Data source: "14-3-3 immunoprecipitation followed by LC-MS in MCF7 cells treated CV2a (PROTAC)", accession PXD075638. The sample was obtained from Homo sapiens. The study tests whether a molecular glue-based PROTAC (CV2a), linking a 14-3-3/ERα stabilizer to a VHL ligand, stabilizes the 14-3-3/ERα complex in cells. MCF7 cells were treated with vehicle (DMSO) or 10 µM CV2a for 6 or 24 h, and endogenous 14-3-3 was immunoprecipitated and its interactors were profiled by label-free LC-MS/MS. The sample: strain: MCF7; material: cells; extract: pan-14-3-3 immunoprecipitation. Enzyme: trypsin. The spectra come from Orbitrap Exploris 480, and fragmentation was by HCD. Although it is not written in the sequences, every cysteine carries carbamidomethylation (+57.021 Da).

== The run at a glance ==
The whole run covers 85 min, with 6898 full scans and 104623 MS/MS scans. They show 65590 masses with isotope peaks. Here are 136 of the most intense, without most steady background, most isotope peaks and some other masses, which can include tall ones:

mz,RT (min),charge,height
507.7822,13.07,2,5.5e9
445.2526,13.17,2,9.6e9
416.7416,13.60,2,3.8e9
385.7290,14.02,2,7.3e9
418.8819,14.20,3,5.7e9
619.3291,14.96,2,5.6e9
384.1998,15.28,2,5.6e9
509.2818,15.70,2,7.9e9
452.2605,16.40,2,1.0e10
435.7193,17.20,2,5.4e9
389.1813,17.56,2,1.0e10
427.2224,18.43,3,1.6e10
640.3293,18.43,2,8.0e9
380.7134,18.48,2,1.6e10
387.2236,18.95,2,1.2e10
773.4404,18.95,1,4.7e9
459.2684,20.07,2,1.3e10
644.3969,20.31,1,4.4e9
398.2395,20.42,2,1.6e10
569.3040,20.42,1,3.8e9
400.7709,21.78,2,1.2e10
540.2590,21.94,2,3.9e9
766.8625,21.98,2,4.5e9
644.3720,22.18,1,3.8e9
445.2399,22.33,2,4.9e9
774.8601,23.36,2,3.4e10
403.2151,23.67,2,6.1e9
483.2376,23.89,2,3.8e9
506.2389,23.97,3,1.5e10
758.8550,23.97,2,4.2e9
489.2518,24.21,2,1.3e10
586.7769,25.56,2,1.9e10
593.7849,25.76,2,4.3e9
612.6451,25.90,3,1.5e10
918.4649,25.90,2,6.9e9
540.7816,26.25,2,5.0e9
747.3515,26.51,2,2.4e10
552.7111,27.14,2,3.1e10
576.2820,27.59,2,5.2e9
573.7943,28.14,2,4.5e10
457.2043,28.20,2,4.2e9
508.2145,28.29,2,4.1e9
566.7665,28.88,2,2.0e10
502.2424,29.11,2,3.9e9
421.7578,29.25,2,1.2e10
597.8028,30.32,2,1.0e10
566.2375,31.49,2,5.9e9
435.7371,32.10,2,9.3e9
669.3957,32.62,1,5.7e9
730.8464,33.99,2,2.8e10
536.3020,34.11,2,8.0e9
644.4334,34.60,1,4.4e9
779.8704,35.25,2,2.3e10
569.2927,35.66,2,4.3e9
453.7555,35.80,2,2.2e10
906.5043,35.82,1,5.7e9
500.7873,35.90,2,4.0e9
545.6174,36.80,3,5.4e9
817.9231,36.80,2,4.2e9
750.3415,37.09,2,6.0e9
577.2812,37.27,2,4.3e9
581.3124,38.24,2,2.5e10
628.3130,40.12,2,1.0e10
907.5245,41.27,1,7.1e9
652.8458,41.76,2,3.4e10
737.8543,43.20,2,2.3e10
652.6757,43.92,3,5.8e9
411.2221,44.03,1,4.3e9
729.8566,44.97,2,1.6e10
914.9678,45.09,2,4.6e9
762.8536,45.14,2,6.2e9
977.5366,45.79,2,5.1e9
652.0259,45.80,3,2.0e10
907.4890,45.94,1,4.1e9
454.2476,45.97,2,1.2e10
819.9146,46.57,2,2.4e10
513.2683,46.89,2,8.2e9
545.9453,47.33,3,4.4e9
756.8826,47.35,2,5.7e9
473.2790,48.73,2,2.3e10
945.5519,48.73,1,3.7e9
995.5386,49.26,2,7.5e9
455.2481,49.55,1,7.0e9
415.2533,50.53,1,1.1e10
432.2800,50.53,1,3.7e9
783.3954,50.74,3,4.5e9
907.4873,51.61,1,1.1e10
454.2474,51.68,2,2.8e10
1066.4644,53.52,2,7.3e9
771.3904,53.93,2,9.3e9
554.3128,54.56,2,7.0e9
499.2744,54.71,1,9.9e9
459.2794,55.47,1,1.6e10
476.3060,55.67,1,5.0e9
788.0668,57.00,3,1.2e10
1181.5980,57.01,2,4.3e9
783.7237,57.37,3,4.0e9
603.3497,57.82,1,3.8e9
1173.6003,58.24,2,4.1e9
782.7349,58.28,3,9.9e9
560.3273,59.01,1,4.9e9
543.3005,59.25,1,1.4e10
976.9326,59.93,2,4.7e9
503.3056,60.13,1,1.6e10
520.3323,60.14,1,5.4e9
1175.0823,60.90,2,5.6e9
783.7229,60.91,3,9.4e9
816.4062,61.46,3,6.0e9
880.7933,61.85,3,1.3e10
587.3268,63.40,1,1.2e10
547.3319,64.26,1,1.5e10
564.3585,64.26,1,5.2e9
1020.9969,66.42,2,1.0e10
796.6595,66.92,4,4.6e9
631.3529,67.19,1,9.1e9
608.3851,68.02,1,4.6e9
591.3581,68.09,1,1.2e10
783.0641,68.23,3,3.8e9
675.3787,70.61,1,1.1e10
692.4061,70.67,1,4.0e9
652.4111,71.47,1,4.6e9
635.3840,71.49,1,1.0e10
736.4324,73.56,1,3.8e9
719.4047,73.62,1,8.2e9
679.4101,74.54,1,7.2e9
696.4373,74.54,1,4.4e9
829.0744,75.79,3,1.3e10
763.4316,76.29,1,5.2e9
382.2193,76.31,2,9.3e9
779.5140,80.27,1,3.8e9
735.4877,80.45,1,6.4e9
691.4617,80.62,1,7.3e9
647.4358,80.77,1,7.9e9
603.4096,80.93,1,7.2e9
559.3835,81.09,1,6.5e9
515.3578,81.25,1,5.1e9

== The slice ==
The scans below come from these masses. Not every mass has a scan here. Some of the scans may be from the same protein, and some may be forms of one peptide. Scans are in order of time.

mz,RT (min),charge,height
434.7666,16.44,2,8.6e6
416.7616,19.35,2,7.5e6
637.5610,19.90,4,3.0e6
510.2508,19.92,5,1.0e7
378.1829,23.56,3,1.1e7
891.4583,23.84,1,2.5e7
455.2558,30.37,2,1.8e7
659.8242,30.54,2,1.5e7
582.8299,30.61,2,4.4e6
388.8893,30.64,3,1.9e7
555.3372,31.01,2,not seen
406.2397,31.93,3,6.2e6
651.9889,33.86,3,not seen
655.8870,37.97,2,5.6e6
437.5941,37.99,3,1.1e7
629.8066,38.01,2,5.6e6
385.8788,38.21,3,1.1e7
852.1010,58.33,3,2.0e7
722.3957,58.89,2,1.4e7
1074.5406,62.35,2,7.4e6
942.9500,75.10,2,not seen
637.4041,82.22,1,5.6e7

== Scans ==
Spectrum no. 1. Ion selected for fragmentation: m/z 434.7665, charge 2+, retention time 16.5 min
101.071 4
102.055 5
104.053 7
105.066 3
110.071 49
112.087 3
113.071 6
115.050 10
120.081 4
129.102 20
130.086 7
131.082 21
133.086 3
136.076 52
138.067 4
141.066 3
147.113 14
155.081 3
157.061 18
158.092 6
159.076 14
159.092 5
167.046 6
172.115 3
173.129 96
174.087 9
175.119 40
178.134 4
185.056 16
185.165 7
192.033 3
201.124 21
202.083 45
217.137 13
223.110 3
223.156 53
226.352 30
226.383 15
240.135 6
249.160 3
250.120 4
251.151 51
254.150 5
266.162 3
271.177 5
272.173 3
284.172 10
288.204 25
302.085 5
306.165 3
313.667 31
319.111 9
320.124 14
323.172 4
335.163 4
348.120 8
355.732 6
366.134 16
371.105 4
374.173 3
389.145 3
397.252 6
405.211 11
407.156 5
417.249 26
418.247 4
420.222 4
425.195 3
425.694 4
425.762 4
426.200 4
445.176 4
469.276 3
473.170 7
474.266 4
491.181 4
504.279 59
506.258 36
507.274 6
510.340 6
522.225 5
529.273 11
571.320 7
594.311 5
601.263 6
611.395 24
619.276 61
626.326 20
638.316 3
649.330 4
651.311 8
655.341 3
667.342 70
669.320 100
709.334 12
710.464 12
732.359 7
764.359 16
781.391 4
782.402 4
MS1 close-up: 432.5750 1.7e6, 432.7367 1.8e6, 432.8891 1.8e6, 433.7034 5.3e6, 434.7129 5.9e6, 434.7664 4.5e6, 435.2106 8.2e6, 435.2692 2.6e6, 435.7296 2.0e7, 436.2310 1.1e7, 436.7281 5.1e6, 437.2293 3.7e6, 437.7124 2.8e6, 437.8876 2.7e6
What each peak is:
| m/z | ion |
|---|---|
| 110.071 | immonium H |
| 131.082 | a(2) |
| 129.102 | y(1)-H2O |
| 147.113 | y(1) |
| 159.076 | b(2) |
| 284.172 | y(2) |
| 130.086 | y(1)-NH3 |
| 240.135 | b(3)-H2O |
| 510.340 | y(4) |
| 397.252 | y(3) |
| 355.732 | y(6) 2+ |
| 425.762 | precursor-H2O 2+ |
| 266.162 | y(2)-H2O |
| 141.066 | b(2)-H2O |
Potential peptides:
- GTVTLLHK: 90%
From: Intermembrane lipid transfer protein VPS13D (VPS13D, Q5THJ4)

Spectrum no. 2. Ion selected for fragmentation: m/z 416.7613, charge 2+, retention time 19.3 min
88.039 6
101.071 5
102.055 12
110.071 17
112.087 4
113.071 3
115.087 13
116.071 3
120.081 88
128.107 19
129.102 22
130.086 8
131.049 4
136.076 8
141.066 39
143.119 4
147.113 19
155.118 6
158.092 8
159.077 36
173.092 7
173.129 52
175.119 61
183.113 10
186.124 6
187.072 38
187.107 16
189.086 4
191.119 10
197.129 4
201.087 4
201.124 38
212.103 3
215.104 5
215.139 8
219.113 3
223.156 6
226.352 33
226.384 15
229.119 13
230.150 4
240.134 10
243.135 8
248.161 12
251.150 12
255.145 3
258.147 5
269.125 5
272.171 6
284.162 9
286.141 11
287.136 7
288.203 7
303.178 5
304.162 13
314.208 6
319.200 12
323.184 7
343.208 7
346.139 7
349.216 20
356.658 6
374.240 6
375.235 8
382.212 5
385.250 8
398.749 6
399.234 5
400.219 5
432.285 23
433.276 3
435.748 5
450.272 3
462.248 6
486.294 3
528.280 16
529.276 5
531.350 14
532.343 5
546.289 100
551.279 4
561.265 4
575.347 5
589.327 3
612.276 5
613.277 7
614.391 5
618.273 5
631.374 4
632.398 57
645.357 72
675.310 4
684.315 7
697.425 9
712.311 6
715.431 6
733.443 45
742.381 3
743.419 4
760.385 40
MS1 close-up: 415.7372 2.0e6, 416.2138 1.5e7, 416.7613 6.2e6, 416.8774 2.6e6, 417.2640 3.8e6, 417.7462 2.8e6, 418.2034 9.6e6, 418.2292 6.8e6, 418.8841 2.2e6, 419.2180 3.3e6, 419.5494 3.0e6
What each peak is:
| m/z | ion |
|---|---|
| 632.398 | y(6) |
| 173.129 | a(2) |
| 733.443 | y(7) |
| 201.124 | b(2) |
| 432.285 | y(4) |
| 129.102 | y(1)-H2O |
| 147.113 | y(1) |
| 531.350 | y(5) |
| 319.200 | y(3) |
| 248.161 | y(2) |
| 183.113 | b(2)-H2O |
| 284.162 | b(3)-H2O |
| 130.086 | y(1)-NH3 |
| 314.208 | internal TVL |
| 715.431 | y(7)-H2O |
| 614.391 | y(6)-H2O |
| 230.150 | y(2)-H2O |
Potential peptides:
- VTTVLATK: 99%
From: Intermembrane lipid transfer protein VPS13D (VPS13D, Q5THJ4)

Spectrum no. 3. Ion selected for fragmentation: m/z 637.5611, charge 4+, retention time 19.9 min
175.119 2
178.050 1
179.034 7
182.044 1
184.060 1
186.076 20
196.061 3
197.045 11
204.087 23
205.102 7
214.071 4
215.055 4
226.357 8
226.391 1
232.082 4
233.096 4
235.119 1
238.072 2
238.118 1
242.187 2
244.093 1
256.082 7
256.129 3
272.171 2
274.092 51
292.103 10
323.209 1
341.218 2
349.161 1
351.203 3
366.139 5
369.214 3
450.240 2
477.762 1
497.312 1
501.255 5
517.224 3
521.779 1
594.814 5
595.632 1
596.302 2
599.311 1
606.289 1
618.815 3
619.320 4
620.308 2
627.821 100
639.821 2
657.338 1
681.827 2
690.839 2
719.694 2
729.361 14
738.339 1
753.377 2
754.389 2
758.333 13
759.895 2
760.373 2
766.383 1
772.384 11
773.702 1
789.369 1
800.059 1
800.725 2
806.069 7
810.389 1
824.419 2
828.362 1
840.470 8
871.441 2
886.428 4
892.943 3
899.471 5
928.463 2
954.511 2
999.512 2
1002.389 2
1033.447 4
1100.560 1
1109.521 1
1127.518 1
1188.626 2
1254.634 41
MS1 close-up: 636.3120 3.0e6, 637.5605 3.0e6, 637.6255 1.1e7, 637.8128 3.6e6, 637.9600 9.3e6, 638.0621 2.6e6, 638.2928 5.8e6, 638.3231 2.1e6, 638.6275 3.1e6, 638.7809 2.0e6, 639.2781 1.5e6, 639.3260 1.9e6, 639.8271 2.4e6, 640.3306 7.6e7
What each peak is:
| m/z | ion |
|---|---|
| 772.384 | y(23) 3+ |
| 840.470 | y(8) |
| 205.102 | a(2) |
| 806.069 | y(24) 3+ |
| 594.814 | y(11) 2+ |
| 233.096 | b(2) |
| 892.943 | y(17) 2+ |
| 759.895 | y(15) 2+ |
| 824.419 | y(16) 2+ |
| 175.119 | y(1) |
| 928.463 | y(18) 2+ |
| 954.511 | y(9) |
| 719.694 | y(21) 3+ |
| 753.377 | y(22) 3+ |
| 1188.626 | y(11) |
| 477.762 | y(9) 2+ |
| 595.632 | y(17) 3+ |
Potential peptides:
- MTGTGMLAHEGSSVPHNPNKPSAAR: 90%
From: Intermembrane lipid transfer protein VPS13D (VPS13D, Q5THJ4)

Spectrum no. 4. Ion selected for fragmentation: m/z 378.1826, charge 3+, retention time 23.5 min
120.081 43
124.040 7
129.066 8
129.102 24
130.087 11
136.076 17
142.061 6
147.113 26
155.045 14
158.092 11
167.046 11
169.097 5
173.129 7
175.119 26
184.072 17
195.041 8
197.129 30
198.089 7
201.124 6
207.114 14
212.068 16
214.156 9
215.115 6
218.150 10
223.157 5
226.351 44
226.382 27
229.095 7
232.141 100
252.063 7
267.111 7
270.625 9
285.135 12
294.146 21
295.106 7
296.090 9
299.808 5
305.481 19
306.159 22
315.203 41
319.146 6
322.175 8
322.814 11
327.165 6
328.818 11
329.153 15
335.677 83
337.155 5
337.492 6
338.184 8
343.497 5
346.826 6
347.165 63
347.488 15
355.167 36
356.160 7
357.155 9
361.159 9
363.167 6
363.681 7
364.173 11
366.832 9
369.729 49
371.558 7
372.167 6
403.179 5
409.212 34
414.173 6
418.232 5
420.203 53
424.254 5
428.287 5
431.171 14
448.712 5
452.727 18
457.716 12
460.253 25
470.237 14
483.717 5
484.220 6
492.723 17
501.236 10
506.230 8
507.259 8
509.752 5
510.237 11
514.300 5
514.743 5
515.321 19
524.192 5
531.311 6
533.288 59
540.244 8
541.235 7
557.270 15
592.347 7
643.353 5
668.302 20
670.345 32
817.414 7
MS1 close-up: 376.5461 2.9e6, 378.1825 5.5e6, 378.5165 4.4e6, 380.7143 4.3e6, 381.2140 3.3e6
What each peak is:
| m/z | ion |
|---|---|
| 335.677 | y(5) 2+ |
| 533.288 | y(4) |
| 420.203 | y(3) |
| 120.081 | immonium F |
| 409.212 | y(6) 2+ |
| 670.345 | y(5) |
| 175.119 | y(1) |
| 306.159 | y(2) |
| 452.727 | y(7) 2+ |
| 212.068 | b(2)-NH3 |
| 158.092 | y(1)-NH3 |
| 501.236 | y(8)-NH3 2+ |
| 817.414 | y(6) |
| 229.095 | b(2) |
| 372.167 | internal SFH |
| 327.165 | y(5)-NH3 2+ |
| 403.179 | y(3)-NH3 |
| 509.752 | y(8) 2+ |
Potential peptides:
- NNSFHINMR: 99%
From: Intermembrane lipid transfer protein VPS13D (VPS13D, Q5THJ4)

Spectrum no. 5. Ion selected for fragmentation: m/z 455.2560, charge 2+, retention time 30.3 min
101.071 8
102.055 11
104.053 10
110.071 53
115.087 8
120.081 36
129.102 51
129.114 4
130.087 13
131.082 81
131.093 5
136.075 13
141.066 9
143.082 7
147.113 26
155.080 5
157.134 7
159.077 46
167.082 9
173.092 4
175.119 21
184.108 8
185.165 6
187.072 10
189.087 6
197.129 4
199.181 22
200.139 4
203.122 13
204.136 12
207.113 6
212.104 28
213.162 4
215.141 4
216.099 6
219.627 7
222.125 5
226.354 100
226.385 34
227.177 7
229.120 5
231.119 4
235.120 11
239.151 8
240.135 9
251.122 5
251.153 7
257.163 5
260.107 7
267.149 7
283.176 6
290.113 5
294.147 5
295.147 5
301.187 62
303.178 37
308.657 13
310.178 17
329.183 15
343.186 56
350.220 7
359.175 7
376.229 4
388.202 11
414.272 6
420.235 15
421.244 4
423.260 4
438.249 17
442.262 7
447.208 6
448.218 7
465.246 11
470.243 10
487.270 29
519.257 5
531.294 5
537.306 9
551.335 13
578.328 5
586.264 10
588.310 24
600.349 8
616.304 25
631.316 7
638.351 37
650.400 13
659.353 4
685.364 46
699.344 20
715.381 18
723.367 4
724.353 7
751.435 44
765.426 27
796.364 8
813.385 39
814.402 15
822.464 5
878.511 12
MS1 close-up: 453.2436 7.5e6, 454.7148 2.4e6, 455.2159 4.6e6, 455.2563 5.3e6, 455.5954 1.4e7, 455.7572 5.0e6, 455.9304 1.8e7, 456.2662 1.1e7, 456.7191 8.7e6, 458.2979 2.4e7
What each peak is:
| m/z | ion |
|---|---|
| 131.082 | a(2) |
| 129.102 | y(1)-H2O |
| 159.077 | b(2) |
| 751.435 | y(6) |
| 638.351 | y(5) |
| 147.113 | y(1) |
| 310.178 | y(2) |
| 136.075 | immonium Y |
| 130.087 | y(1)-NH3 |
| 537.306 | y(4) |
| 141.066 | b(2)-H2O |
| 423.260 | y(3) |
Potential peptides:
- SALTNIYK: 99%
From: Intermembrane lipid transfer protein VPS13D (VPS13D, Q5THJ4)
Likely interfering peptide: KQMVIDVLHPGK, charge 3, m/z 455.60; its peaks: y(2) 204.136, b(2) 257.163, y(3) 301.187, b(3) 388.202, y(4) 438.249, b(4) 487.270, y(6) 650.400, b(6) 715.381, y(7) 765.426, y(8) 878.511

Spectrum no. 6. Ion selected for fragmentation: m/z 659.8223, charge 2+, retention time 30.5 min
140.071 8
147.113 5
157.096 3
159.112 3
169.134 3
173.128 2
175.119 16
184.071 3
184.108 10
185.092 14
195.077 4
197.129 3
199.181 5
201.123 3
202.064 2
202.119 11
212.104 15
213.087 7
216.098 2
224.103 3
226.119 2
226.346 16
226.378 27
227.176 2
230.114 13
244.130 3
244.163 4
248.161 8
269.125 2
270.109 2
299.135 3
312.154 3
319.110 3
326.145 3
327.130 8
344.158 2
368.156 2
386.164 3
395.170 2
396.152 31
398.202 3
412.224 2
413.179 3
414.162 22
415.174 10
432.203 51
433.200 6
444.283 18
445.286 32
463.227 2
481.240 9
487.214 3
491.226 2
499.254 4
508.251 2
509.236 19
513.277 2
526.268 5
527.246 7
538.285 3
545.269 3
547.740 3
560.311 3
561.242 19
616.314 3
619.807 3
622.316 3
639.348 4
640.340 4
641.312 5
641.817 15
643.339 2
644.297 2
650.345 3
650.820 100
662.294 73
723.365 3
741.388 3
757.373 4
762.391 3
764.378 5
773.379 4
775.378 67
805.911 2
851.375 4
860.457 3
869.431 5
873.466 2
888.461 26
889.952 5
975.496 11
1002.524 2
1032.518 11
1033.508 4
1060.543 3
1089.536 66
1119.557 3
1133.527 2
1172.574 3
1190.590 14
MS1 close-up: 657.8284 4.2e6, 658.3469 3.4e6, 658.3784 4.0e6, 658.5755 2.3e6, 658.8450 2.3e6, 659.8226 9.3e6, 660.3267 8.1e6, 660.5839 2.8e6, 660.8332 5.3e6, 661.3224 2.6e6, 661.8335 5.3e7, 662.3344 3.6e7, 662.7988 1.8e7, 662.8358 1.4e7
What each peak is:
| m/z | ion |
|---|---|
| 650.820 | precursor-H2O 2+ |
| 662.294 | y(5) |
| 775.378 | y(6) |
| 1089.536 | y(10) |
| 432.203 | y(3) |
| 888.461 | y(7) |
| 414.162 | b(5)-NH3 |
| 561.242 | y(4) |
| 175.119 | y(1) |
| 212.104 | b(2)-H2O |
| 1190.590 | y(11) |
| 230.114 | b(2) |
| 202.119 | a(2) |
| 1032.518 | y(9) |
| 975.496 | y(8) |
| 415.174 | y(3)-NH3 |
| 327.130 | b(4)-NH3 |
| 527.246 | b(6)-NH3 |
| 213.087 | b(2)-NH3 |
| 869.431 | b(9)-H2O |
| 199.181 | internal LL-CO |
| 526.268 | b(6)-H2O |
| 757.373 | y(6)-H2O |
| 639.348 | b(7)-H2O |
| 741.388 | b(8)-NH3 |
| 326.145 | b(4)-H2O |
| 201.123 | internal SL |
| 413.179 | b(5)-H2O |
| 1172.574 | y(11)-H2O |
| 545.269 | y(10) 2+ |
| 270.109 | b(3)-NH3 |
| 173.128 | internal SL-CO |
| 216.098 | internal TGG |
| 269.125 | b(3)-H2O |
| 344.158 | b(4) |
| 227.176 | internal LL |
| 508.251 | y(9)-NH3 2+ |
Potential peptides:
- QTGGSLLTEPCR: 99%
From: Intermembrane lipid transfer protein VPS13D (VPS13D, Q5THJ4)

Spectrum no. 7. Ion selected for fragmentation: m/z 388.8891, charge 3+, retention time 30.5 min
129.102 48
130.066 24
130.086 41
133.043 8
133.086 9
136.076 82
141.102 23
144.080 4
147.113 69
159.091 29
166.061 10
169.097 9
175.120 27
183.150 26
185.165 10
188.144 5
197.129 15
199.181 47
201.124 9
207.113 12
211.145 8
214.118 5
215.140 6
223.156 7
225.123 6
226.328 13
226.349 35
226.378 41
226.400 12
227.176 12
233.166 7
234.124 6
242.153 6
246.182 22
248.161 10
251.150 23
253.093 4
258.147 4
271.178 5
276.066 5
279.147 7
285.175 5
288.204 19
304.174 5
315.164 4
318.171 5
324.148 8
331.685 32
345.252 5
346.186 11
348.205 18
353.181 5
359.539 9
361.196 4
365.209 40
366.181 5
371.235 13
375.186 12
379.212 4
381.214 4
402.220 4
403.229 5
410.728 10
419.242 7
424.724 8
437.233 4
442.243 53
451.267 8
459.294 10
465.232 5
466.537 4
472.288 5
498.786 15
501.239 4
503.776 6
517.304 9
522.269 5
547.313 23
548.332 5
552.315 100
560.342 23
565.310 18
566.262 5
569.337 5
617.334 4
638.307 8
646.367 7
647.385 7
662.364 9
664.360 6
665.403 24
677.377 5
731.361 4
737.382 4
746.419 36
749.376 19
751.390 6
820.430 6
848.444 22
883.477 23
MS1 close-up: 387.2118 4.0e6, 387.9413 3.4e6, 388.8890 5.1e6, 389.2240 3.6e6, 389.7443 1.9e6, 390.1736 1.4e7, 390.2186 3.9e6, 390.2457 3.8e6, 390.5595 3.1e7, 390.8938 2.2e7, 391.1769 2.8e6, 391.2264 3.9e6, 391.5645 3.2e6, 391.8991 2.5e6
What each peak is:
| m/z | ion |
|---|---|
| 147.113 | y(1) |
| 442.243 | y(7) 2+ |
| 129.102 | y(1)-H2O |
| 130.086 | y(1)-NH3 |
| 365.209 | y(9) 3+ |
| 746.419 | y(6) |
| 159.091 | immonium W |
| 547.313 | y(9) 2+ |
| 560.342 | y(5) |
| 141.102 | a(2) |
| 883.477 | y(7) |
| 246.182 | y(2) |
| 749.376 | internal PIHWTN |
| 348.205 | internal PIH |
| 498.786 | y(8) 2+ |
| 459.294 | y(4) |
| 169.097 | b(2) |
| 419.242 | b(4) |
| 345.252 | y(3) |
| 437.233 | internal IHW |
Potential peptides:
- APIHWTNVVK: 99%
From: Intermembrane lipid transfer protein VPS13D (VPS13D, Q5THJ4)

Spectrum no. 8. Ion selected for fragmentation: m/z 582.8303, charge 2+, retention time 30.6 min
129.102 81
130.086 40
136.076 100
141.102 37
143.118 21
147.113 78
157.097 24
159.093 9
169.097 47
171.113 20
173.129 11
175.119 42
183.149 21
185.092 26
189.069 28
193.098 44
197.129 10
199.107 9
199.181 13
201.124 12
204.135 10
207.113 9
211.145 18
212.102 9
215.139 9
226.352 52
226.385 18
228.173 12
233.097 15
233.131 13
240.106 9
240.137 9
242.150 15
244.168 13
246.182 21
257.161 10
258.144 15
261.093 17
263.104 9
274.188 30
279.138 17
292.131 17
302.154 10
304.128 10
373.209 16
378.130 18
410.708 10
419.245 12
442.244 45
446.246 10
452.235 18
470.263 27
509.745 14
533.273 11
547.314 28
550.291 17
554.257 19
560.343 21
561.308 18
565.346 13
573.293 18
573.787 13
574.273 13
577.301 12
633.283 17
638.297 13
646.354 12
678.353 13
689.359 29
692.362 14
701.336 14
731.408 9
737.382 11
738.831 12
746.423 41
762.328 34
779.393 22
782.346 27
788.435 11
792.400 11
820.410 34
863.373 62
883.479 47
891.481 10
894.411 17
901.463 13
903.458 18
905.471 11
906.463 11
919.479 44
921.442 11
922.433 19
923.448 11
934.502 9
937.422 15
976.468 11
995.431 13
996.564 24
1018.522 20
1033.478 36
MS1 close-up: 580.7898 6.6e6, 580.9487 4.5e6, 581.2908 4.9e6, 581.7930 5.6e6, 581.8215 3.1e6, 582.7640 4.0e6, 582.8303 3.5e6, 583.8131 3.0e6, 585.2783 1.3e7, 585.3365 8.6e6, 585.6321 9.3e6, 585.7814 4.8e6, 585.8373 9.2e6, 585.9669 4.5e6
Same neutral mass as scan 7, in a different charge state and at about the same time. The peaks in common include scan 7's b(4), y(1), y(2), y(5), y(6), y(7), y(7) 2+ and y(9) 2+.
What each peak is:
| m/z | ion |
|---|---|
| 129.102 | y(1)-H2O |
| 147.113 | y(1) |
| 883.479 | y(7) |
| 169.097 | b(2) |
| 442.244 | y(7) 2+ |
| 919.479 | b(8) |
| 746.423 | y(6) |
| 130.086 | y(1)-NH3 |
| 141.102 | a(2) |
| 820.410 | b(7) |
| 547.314 | y(9) 2+ |
| 996.564 | y(8) |
| 246.182 | y(2) |
| 560.343 | y(5) |
| 901.463 | b(8)-H2O |
| 419.245 | b(4) |
| 891.481 | a(8) |
| 410.708 | b(7) 2+ |
| 159.093 | immonium W |
Potential peptides:
- APIHWTNVVK: 99%
From: Intermembrane lipid transfer protein VPS13D (VPS13D, Q5THJ4)
Likely interfering peptide: MGLTEDEDVR, charge 2, m/z 582.76; its peaks: y(1) 175.119, b(2) 189.069, y(2) 274.188, b(3) 302.154, y(5) 633.283, y(6) 762.328, y(7) 863.373, y(9) 1033.478

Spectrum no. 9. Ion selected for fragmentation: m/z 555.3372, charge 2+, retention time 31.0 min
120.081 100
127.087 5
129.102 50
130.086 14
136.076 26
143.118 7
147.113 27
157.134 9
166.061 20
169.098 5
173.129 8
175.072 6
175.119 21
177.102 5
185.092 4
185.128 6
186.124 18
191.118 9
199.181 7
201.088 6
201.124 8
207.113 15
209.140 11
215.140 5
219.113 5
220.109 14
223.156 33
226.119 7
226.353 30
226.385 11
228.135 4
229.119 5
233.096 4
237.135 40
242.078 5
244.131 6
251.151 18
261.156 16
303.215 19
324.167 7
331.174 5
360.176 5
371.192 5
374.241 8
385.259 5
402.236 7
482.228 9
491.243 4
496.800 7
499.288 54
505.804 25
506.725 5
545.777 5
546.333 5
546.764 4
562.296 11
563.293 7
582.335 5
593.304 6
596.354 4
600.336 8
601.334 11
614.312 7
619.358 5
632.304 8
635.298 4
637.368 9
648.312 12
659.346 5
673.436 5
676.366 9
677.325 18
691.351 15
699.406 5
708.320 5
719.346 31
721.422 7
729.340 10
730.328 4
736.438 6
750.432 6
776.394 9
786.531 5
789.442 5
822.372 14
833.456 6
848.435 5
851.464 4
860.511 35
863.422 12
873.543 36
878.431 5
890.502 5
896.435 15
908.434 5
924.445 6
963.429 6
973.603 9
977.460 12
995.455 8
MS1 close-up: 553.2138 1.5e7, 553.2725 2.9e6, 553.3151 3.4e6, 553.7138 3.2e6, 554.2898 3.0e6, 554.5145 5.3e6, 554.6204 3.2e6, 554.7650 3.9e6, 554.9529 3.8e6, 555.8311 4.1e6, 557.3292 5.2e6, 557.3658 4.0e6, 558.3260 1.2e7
What each peak is:
| m/z | ion |
|---|---|
| 129.102 | y(1)-H2O |
| 237.135 | b(2) |
| 873.543 | y(8) |
| 147.113 | y(1) |
| 505.804 | y(9) 2+ |
| 261.156 | y(2) |
| 130.086 | y(1)-NH3 |
| 209.140 | a(2) |
| 637.368 | b(6) |
| 374.241 | y(3) |
| 324.167 | b(3) |
| 496.800 | y(9)-H2O 2+ |
| 736.438 | b(7) |
| 244.131 | y(2)-NH3 |
| 546.333 | precursor-H2O 2+ |
| 619.358 | b(6)-H2O |
Potential peptides:
- VHSLSLVLNK: 99%
From: Intermembrane lipid transfer protein VPS13D (VPS13D, Q5THJ4)

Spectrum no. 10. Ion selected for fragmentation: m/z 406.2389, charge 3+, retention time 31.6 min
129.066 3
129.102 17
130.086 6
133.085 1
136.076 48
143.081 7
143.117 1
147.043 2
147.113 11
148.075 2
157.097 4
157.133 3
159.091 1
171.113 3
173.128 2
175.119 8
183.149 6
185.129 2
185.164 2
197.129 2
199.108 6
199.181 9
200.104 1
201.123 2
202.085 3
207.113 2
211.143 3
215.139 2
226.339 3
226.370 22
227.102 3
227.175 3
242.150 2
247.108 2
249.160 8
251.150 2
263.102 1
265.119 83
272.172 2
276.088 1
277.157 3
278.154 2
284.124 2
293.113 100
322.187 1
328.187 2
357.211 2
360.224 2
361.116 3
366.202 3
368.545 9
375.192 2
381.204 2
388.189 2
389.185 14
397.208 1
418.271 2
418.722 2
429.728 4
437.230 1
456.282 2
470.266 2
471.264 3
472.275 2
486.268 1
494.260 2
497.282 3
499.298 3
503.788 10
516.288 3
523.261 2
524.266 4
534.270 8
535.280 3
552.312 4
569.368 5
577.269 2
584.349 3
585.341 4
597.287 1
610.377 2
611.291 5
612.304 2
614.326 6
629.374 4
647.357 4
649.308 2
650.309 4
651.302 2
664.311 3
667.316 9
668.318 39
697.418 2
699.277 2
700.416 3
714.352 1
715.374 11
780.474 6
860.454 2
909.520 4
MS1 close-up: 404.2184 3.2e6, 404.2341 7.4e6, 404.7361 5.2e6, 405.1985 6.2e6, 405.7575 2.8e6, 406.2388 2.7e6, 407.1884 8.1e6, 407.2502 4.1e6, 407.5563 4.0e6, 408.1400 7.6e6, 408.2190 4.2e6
What each peak is:
| m/z | ion |
|---|---|
| 129.102 | y(1)-H2O |
| 147.113 | y(1) |
| 503.788 | y(9) 2+ |
| 368.545 | y(10) 3+ |
| 183.149 | a(2) |
| 780.474 | y(7) |
| 130.086 | y(1)-NH3 |
| 552.312 | y(10) 2+ |
| 909.520 | y(8) |
| 497.282 | y(4) |
| 211.143 | b(2) |
| 360.224 | y(3) |
| 494.260 | b(5) |
| 486.268 | b(9) 2+ |
Potential peptides:
- LPPEGILHNVK: 90%
From: Intermembrane lipid transfer protein VPS13D (VPS13D, Q5THJ4)

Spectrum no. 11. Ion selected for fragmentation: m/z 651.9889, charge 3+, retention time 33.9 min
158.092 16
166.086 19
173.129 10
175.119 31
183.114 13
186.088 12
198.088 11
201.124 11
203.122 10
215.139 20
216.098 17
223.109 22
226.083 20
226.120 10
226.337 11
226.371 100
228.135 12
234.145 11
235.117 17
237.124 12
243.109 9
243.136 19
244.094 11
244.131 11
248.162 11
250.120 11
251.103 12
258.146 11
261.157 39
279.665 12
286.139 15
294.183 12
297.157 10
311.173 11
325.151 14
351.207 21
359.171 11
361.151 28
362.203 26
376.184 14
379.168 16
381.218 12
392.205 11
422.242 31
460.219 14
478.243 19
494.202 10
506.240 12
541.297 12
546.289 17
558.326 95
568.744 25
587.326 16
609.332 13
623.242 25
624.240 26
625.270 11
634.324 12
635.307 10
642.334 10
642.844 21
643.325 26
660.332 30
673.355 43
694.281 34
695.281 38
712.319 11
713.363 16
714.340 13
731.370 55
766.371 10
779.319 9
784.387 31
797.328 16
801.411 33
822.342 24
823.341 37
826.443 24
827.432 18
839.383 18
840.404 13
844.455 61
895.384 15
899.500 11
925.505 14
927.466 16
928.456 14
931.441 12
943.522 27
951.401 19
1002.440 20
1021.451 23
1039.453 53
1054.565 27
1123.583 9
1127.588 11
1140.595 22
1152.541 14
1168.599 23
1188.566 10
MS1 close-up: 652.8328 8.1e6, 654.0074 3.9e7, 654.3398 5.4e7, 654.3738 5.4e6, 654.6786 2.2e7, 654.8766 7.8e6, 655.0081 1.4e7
What each peak is:
| m/z | ion |
|---|---|
| 558.326 | y(5) |
| 1039.453 | b(10) |
| 673.355 | y(6) |
| 801.411 | y(7) |
| 784.387 | y(7)-NH3 |
| 362.203 | y(3) |
| 1021.451 | b(10)-H2O |
| 215.139 | a(2) |
| 243.136 | b(2) |
| 895.384 | b(8) |
| 1152.541 | b(11) |
| 279.665 | y(5) 2+ |
| 541.297 | y(5)-NH3 |
| 248.162 | y(2) |
| 258.146 | internal SGL |
| 311.173 | internal PVN |
| 392.205 | y(7)-H2O 2+ |
| 635.307 | b(6) |
Potential peptides:
- LEPHASMESGLQDPVNTK as its M+1 isotope: 99%
From: Intermembrane lipid transfer protein VPS13D (VPS13D, Q5THJ4)

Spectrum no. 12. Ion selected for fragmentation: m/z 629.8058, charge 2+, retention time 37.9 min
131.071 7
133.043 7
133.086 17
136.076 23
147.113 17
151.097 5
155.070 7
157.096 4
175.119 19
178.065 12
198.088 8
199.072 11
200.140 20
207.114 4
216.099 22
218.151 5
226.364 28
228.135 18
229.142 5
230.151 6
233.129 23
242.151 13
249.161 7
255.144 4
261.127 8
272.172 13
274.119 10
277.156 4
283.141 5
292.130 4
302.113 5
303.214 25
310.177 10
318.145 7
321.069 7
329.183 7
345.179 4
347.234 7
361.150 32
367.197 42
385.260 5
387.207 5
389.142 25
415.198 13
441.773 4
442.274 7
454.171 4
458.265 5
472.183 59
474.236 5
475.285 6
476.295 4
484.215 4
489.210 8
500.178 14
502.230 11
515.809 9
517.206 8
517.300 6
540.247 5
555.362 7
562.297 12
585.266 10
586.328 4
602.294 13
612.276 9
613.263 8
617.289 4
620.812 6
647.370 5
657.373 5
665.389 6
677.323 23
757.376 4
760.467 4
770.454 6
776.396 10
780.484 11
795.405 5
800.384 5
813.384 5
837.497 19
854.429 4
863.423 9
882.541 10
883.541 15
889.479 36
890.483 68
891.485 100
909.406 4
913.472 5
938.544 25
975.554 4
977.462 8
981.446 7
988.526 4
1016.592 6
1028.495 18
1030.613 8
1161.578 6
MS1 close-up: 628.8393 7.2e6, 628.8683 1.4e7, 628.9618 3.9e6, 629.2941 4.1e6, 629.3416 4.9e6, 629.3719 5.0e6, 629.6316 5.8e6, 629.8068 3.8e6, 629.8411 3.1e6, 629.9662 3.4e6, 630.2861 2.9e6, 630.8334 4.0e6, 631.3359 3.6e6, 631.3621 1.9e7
What each peak is:
| m/z | ion |
|---|---|
| 938.544 | y(9) |
| 175.119 | y(1) |
| 837.497 | y(8) |
| 272.172 | y(2) |
| 321.069 | b(2) |
| 133.043 | a(1) |
| 555.362 | y(5) |
| 385.260 | y(3) |
| 255.144 | y(2)-NH3 |
Potential peptides:
- CCTGPQGLLPR: 90%
From: Intermembrane lipid transfer protein VPS13D (VPS13D, Q5THJ4)
Likely interfering peptide: TKDIEDVFYK, charge 2, m/z 629.32; its peaks: y(1) 147.113, b(2) 230.151, y(2) 310.177, b(3) 345.179, b(4) 458.265, y(6) 800.384, y(7) 913.472, y(8) 1028.495

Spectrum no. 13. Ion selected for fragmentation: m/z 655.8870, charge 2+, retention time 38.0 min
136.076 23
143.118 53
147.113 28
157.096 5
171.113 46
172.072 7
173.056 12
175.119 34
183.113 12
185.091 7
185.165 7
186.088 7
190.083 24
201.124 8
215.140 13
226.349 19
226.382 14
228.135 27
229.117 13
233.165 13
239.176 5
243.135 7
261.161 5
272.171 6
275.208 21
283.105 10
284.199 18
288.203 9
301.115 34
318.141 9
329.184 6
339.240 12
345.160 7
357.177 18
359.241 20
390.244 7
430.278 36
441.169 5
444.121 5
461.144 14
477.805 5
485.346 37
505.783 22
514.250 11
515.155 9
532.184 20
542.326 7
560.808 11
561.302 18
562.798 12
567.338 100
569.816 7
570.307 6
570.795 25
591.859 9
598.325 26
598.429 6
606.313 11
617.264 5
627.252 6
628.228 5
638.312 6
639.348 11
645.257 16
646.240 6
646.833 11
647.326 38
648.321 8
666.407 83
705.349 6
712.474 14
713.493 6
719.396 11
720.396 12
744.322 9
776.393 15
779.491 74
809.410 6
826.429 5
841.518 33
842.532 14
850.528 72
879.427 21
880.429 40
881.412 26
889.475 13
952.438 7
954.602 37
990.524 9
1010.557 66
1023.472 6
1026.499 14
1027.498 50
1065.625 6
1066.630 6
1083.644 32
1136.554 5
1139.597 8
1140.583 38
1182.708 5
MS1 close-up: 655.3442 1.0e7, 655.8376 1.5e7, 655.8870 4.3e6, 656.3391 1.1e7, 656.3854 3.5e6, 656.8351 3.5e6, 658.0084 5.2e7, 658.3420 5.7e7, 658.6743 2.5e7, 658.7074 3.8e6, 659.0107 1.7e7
What each peak is:
| m/z | ion |
|---|---|
| 485.346 | y(4) |
| 954.602 | y(8) |
| 841.518 | y(7) |
| 1083.644 | y(9) |
| 147.113 | y(1) |
| 228.135 | b(3) |
| 275.208 | y(2) |
| 357.177 | b(4) |
| 712.474 | y(6) |
| 591.859 | y(10) 2+ |
| 542.326 | y(9) 2+ |
| 809.410 | b(8)-NH3 |
| 1066.630 | y(9)-H2O M+1 |
| 598.429 | y(5) |
| 1065.625 | y(9)-H2O |
| 329.184 | a(4) |
| 477.805 | y(8) 2+ |
| 1182.708 | y(10) |
| 826.429 | b(8) |
Potential peptides:
- GAVELENLPLKK: 99%
From: Intermembrane lipid transfer protein VPS13D (VPS13D, Q5THJ4)

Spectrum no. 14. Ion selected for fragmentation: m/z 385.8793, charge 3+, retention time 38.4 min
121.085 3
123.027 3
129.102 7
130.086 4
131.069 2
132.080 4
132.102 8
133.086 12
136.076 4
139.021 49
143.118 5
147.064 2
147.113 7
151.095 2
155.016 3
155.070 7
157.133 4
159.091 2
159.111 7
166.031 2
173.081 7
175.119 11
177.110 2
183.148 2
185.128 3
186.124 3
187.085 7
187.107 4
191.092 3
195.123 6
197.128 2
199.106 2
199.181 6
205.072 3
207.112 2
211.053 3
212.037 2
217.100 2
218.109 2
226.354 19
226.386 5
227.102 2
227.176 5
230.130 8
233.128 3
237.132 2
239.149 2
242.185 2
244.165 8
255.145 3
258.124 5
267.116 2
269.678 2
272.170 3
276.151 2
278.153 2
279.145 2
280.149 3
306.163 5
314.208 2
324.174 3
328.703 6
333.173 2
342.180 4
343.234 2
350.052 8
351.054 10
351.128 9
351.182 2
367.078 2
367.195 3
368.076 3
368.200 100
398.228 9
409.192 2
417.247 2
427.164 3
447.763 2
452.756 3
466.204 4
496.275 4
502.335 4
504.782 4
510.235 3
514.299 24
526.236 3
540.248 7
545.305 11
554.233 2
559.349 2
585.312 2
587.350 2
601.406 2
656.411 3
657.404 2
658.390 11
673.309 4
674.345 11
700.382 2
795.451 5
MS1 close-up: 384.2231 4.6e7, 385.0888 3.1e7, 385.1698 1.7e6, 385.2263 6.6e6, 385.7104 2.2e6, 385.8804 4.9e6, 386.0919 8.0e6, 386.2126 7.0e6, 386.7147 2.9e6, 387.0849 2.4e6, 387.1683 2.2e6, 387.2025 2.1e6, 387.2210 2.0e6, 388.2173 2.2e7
What each peak is:
| m/z | ion |
|---|---|
| 175.119 | y(1) |
| 658.390 | y(5) |
| 545.305 | y(4) |
| 398.228 | y(6) 2+ |
| 795.451 | y(6) |
| 504.782 | y(8) 2+ |
| 496.275 | y(8)-NH3 2+ |
| 447.763 | y(7) 2+ |
| 417.247 | y(3) |
Potential peptides:
- FNVHLQLER: 90%
From: Intermembrane lipid transfer protein VPS13D (VPS13D, Q5THJ4)

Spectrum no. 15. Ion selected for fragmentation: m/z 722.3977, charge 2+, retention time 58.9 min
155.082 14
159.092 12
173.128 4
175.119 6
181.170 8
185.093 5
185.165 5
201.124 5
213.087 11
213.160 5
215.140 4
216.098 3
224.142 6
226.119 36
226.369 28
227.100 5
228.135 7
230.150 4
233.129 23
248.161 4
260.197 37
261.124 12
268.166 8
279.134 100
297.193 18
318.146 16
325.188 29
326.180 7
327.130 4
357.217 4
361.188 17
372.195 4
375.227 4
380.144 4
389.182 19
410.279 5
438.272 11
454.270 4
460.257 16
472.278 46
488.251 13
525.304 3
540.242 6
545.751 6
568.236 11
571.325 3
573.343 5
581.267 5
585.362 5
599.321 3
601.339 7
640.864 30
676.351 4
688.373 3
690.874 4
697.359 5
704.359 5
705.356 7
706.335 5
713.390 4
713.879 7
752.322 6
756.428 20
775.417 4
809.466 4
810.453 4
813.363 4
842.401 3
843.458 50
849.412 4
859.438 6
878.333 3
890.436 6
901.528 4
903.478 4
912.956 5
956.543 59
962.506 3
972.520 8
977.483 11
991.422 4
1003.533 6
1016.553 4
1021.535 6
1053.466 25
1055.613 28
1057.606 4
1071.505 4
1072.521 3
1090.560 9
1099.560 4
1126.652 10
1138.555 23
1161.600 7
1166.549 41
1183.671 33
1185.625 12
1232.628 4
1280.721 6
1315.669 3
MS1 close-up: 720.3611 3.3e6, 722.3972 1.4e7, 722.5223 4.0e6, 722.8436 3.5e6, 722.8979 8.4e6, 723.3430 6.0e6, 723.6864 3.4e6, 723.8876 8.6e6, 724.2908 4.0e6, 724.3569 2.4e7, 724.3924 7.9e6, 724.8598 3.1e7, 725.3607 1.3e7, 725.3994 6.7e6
What each peak is:
| m/z | ion |
|---|---|
| 956.543 | y(9) |
| 843.458 | y(8) |
| 472.278 | y(4) |
| 260.197 | y(2) |
| 226.119 | internal PGA |
| 1183.671 | y(12) |
| 640.864 | y(13) 2+ |
| 325.188 | internal NLP |
| 1055.613 | y(10) |
| 233.129 | a(2) |
| 756.428 | y(7) |
| 389.182 | b(4) |
| 361.188 | a(4) |
| 318.146 | b(3) |
| 460.257 | a(5) |
| 488.251 | b(5) |
| 261.124 | b(2) |
| 438.272 | internal PGAVL |
| 1126.652 | y(11) |
| 972.520 | b(10) |
| 228.135 | internal GAV |
| 601.339 | b(6) |
| 713.879 | precursor-NH3 2+ |
| 1280.721 | y(13) |
| 859.438 | b(9) |
| 585.362 | y(5) |
| 573.343 | a(6) |
| 454.270 | y(4)-H2O |
| 357.217 | y(3)-H2O |
| 713.390 | precursor-H2O 2+ |
| 375.227 | y(3) |
| 525.304 | internal PGAVLS |
| 688.373 | b(7) |
| 842.401 | b(9)-NH3 |
Potential peptides:
- YPGAVLSGNLPDLK: 99%
From: Intermembrane lipid transfer protein VPS13D (VPS13D, Q5THJ4)

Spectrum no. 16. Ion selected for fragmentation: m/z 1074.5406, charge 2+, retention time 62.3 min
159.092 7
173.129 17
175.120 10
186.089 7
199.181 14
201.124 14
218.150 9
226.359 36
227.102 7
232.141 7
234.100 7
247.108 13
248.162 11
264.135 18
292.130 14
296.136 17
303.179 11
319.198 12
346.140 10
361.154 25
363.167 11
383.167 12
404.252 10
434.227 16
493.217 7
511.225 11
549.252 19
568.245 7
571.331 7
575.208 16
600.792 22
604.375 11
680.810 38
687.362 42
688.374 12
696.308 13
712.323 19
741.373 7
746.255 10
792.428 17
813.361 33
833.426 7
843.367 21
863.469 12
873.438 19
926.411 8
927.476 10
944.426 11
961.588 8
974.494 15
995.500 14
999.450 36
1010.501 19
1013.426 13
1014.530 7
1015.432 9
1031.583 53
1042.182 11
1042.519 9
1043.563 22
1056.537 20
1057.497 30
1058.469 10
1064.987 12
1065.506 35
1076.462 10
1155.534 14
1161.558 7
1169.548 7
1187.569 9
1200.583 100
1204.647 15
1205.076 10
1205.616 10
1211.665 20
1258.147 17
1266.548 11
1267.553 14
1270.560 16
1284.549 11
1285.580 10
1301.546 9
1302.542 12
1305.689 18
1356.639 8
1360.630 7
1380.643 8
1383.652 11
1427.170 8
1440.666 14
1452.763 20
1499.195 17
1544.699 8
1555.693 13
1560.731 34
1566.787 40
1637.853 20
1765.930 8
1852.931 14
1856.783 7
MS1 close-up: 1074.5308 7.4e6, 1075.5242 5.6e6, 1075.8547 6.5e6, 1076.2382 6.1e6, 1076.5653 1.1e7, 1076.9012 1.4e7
What each peak is:
| m/z | ion |
|---|---|
| 843.367 | b(8) |
| 1637.853 | y(16) |
| 1452.763 | y(14) |
| 1305.689 | y(13) |
| 792.428 | y(8) |
| 296.136 | b(3) |
| 1204.647 | y(12) |
| 1852.931 | y(18) |
| 995.500 | y(19) 2+ |
| 696.308 | b(7) |
| 383.167 | b(4) |
| 863.469 | y(9) |
| 944.426 | b(9) |
| 604.375 | y(6) |
| 511.225 | b(5) |
| 404.252 | y(4) |
| 1544.699 | b(15) |
| 926.411 | b(9)-H2O |
| 1356.639 | b(13) |
| 568.245 | b(6) |
| 493.217 | b(5)-H2O |
Potential peptides:
- GTHSQGQFTMPLAGMSLGSLK: 90%
From: Intermembrane lipid transfer protein VPS13D (VPS13D, Q5THJ4)

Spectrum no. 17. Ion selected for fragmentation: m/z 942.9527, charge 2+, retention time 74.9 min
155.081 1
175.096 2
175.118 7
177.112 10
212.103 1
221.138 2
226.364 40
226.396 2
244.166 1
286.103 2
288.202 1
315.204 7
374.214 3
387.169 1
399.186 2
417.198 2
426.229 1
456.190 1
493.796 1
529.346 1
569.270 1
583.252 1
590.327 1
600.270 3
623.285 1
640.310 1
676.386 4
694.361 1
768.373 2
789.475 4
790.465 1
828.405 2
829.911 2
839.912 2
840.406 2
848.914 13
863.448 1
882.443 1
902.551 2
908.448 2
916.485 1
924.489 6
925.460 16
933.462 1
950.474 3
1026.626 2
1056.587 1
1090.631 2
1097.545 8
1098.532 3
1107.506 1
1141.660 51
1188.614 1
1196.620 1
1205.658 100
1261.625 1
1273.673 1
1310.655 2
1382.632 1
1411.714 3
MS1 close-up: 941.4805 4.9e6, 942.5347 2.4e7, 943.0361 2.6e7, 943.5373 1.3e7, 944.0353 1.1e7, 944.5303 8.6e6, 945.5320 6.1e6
What each peak is:
| m/z | ion |
|---|---|
| 848.914 | y(15) 2+ |
| 1097.545 | y(9) |
| 315.204 | y(3) |
| 1411.714 | y(12) |
| 950.474 | y(8) |
| 840.406 | y(15)-NH3 2+ |
| 1310.655 | y(11) |
| 839.912 | y(15)-H2O 2+ |
| 933.462 | y(8)-NH3 |
| 863.448 | y(7) |
| 590.327 | y(5) |
| 426.229 | y(4)-NH3 |
| 456.190 | b(5)-H2O |
| 1196.620 | y(10) |
Potential peptides:
- TSPGMTNVFSCIFQPAK: 90%
From: Intermembrane lipid transfer protein VPS13D (VPS13D, Q5THJ4)

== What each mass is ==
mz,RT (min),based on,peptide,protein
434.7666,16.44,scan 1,GTVTLLHK,VPS13D
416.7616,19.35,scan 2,VTTVLATK,VPS13D
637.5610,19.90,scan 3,MTGTGMLAHEGSSVPHNPNKPSAAR,VPS13D
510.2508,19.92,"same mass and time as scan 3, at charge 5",MTGTGMLAHEGSSVPHNPNKPSAAR,VPS13D
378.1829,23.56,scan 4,NNSFHINMR,VPS13D
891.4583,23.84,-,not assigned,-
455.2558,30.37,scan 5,SALTNIYK,VPS13D
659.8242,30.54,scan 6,QTGGSLLTEPCR,VPS13D
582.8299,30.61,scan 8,APIHWTNVVK,VPS13D
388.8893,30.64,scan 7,APIHWTNVVK,VPS13D
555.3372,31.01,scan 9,VHSLSLVLNK,VPS13D
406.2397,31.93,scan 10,LPPEGILHNVK,VPS13D
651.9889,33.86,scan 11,LEPHASMESGLQDPVNTK as its M+1 isotope,VPS13D
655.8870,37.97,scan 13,GAVELENLPLKK,VPS13D
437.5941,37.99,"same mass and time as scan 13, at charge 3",GAVELENLPLKK,VPS13D
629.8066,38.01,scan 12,CCTGPQGLLPR,VPS13D
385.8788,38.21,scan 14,FNVHLQLER,VPS13D
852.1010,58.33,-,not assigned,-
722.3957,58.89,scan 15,YPGAVLSGNLPDLK,VPS13D
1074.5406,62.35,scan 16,GTHSQGQFTMPLAGMSLGSLK,VPS13D
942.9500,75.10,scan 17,TSPGMTNVFSCIFQPAK,VPS13D
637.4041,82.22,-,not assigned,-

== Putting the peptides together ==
- Scans 1, 2, 3, 4, 5, 6, 7, 8, 9, 10, 11, 12, 13, 14, 15, 16 and 17: 16 peptides of Intermembrane lipid transfer protein VPS13D (VPS13D, Q5THJ4). These scans cover residues 33-44, 506-513, 852-860, 870-883, 1325-1332, 1846-1874, 1879-1888, 2099-2119, 2195-2206, 2351-2367, 3112-3121, 3475-3483, 3650-3674, 3921-3928 and 4232-4242 of its 4388 residues.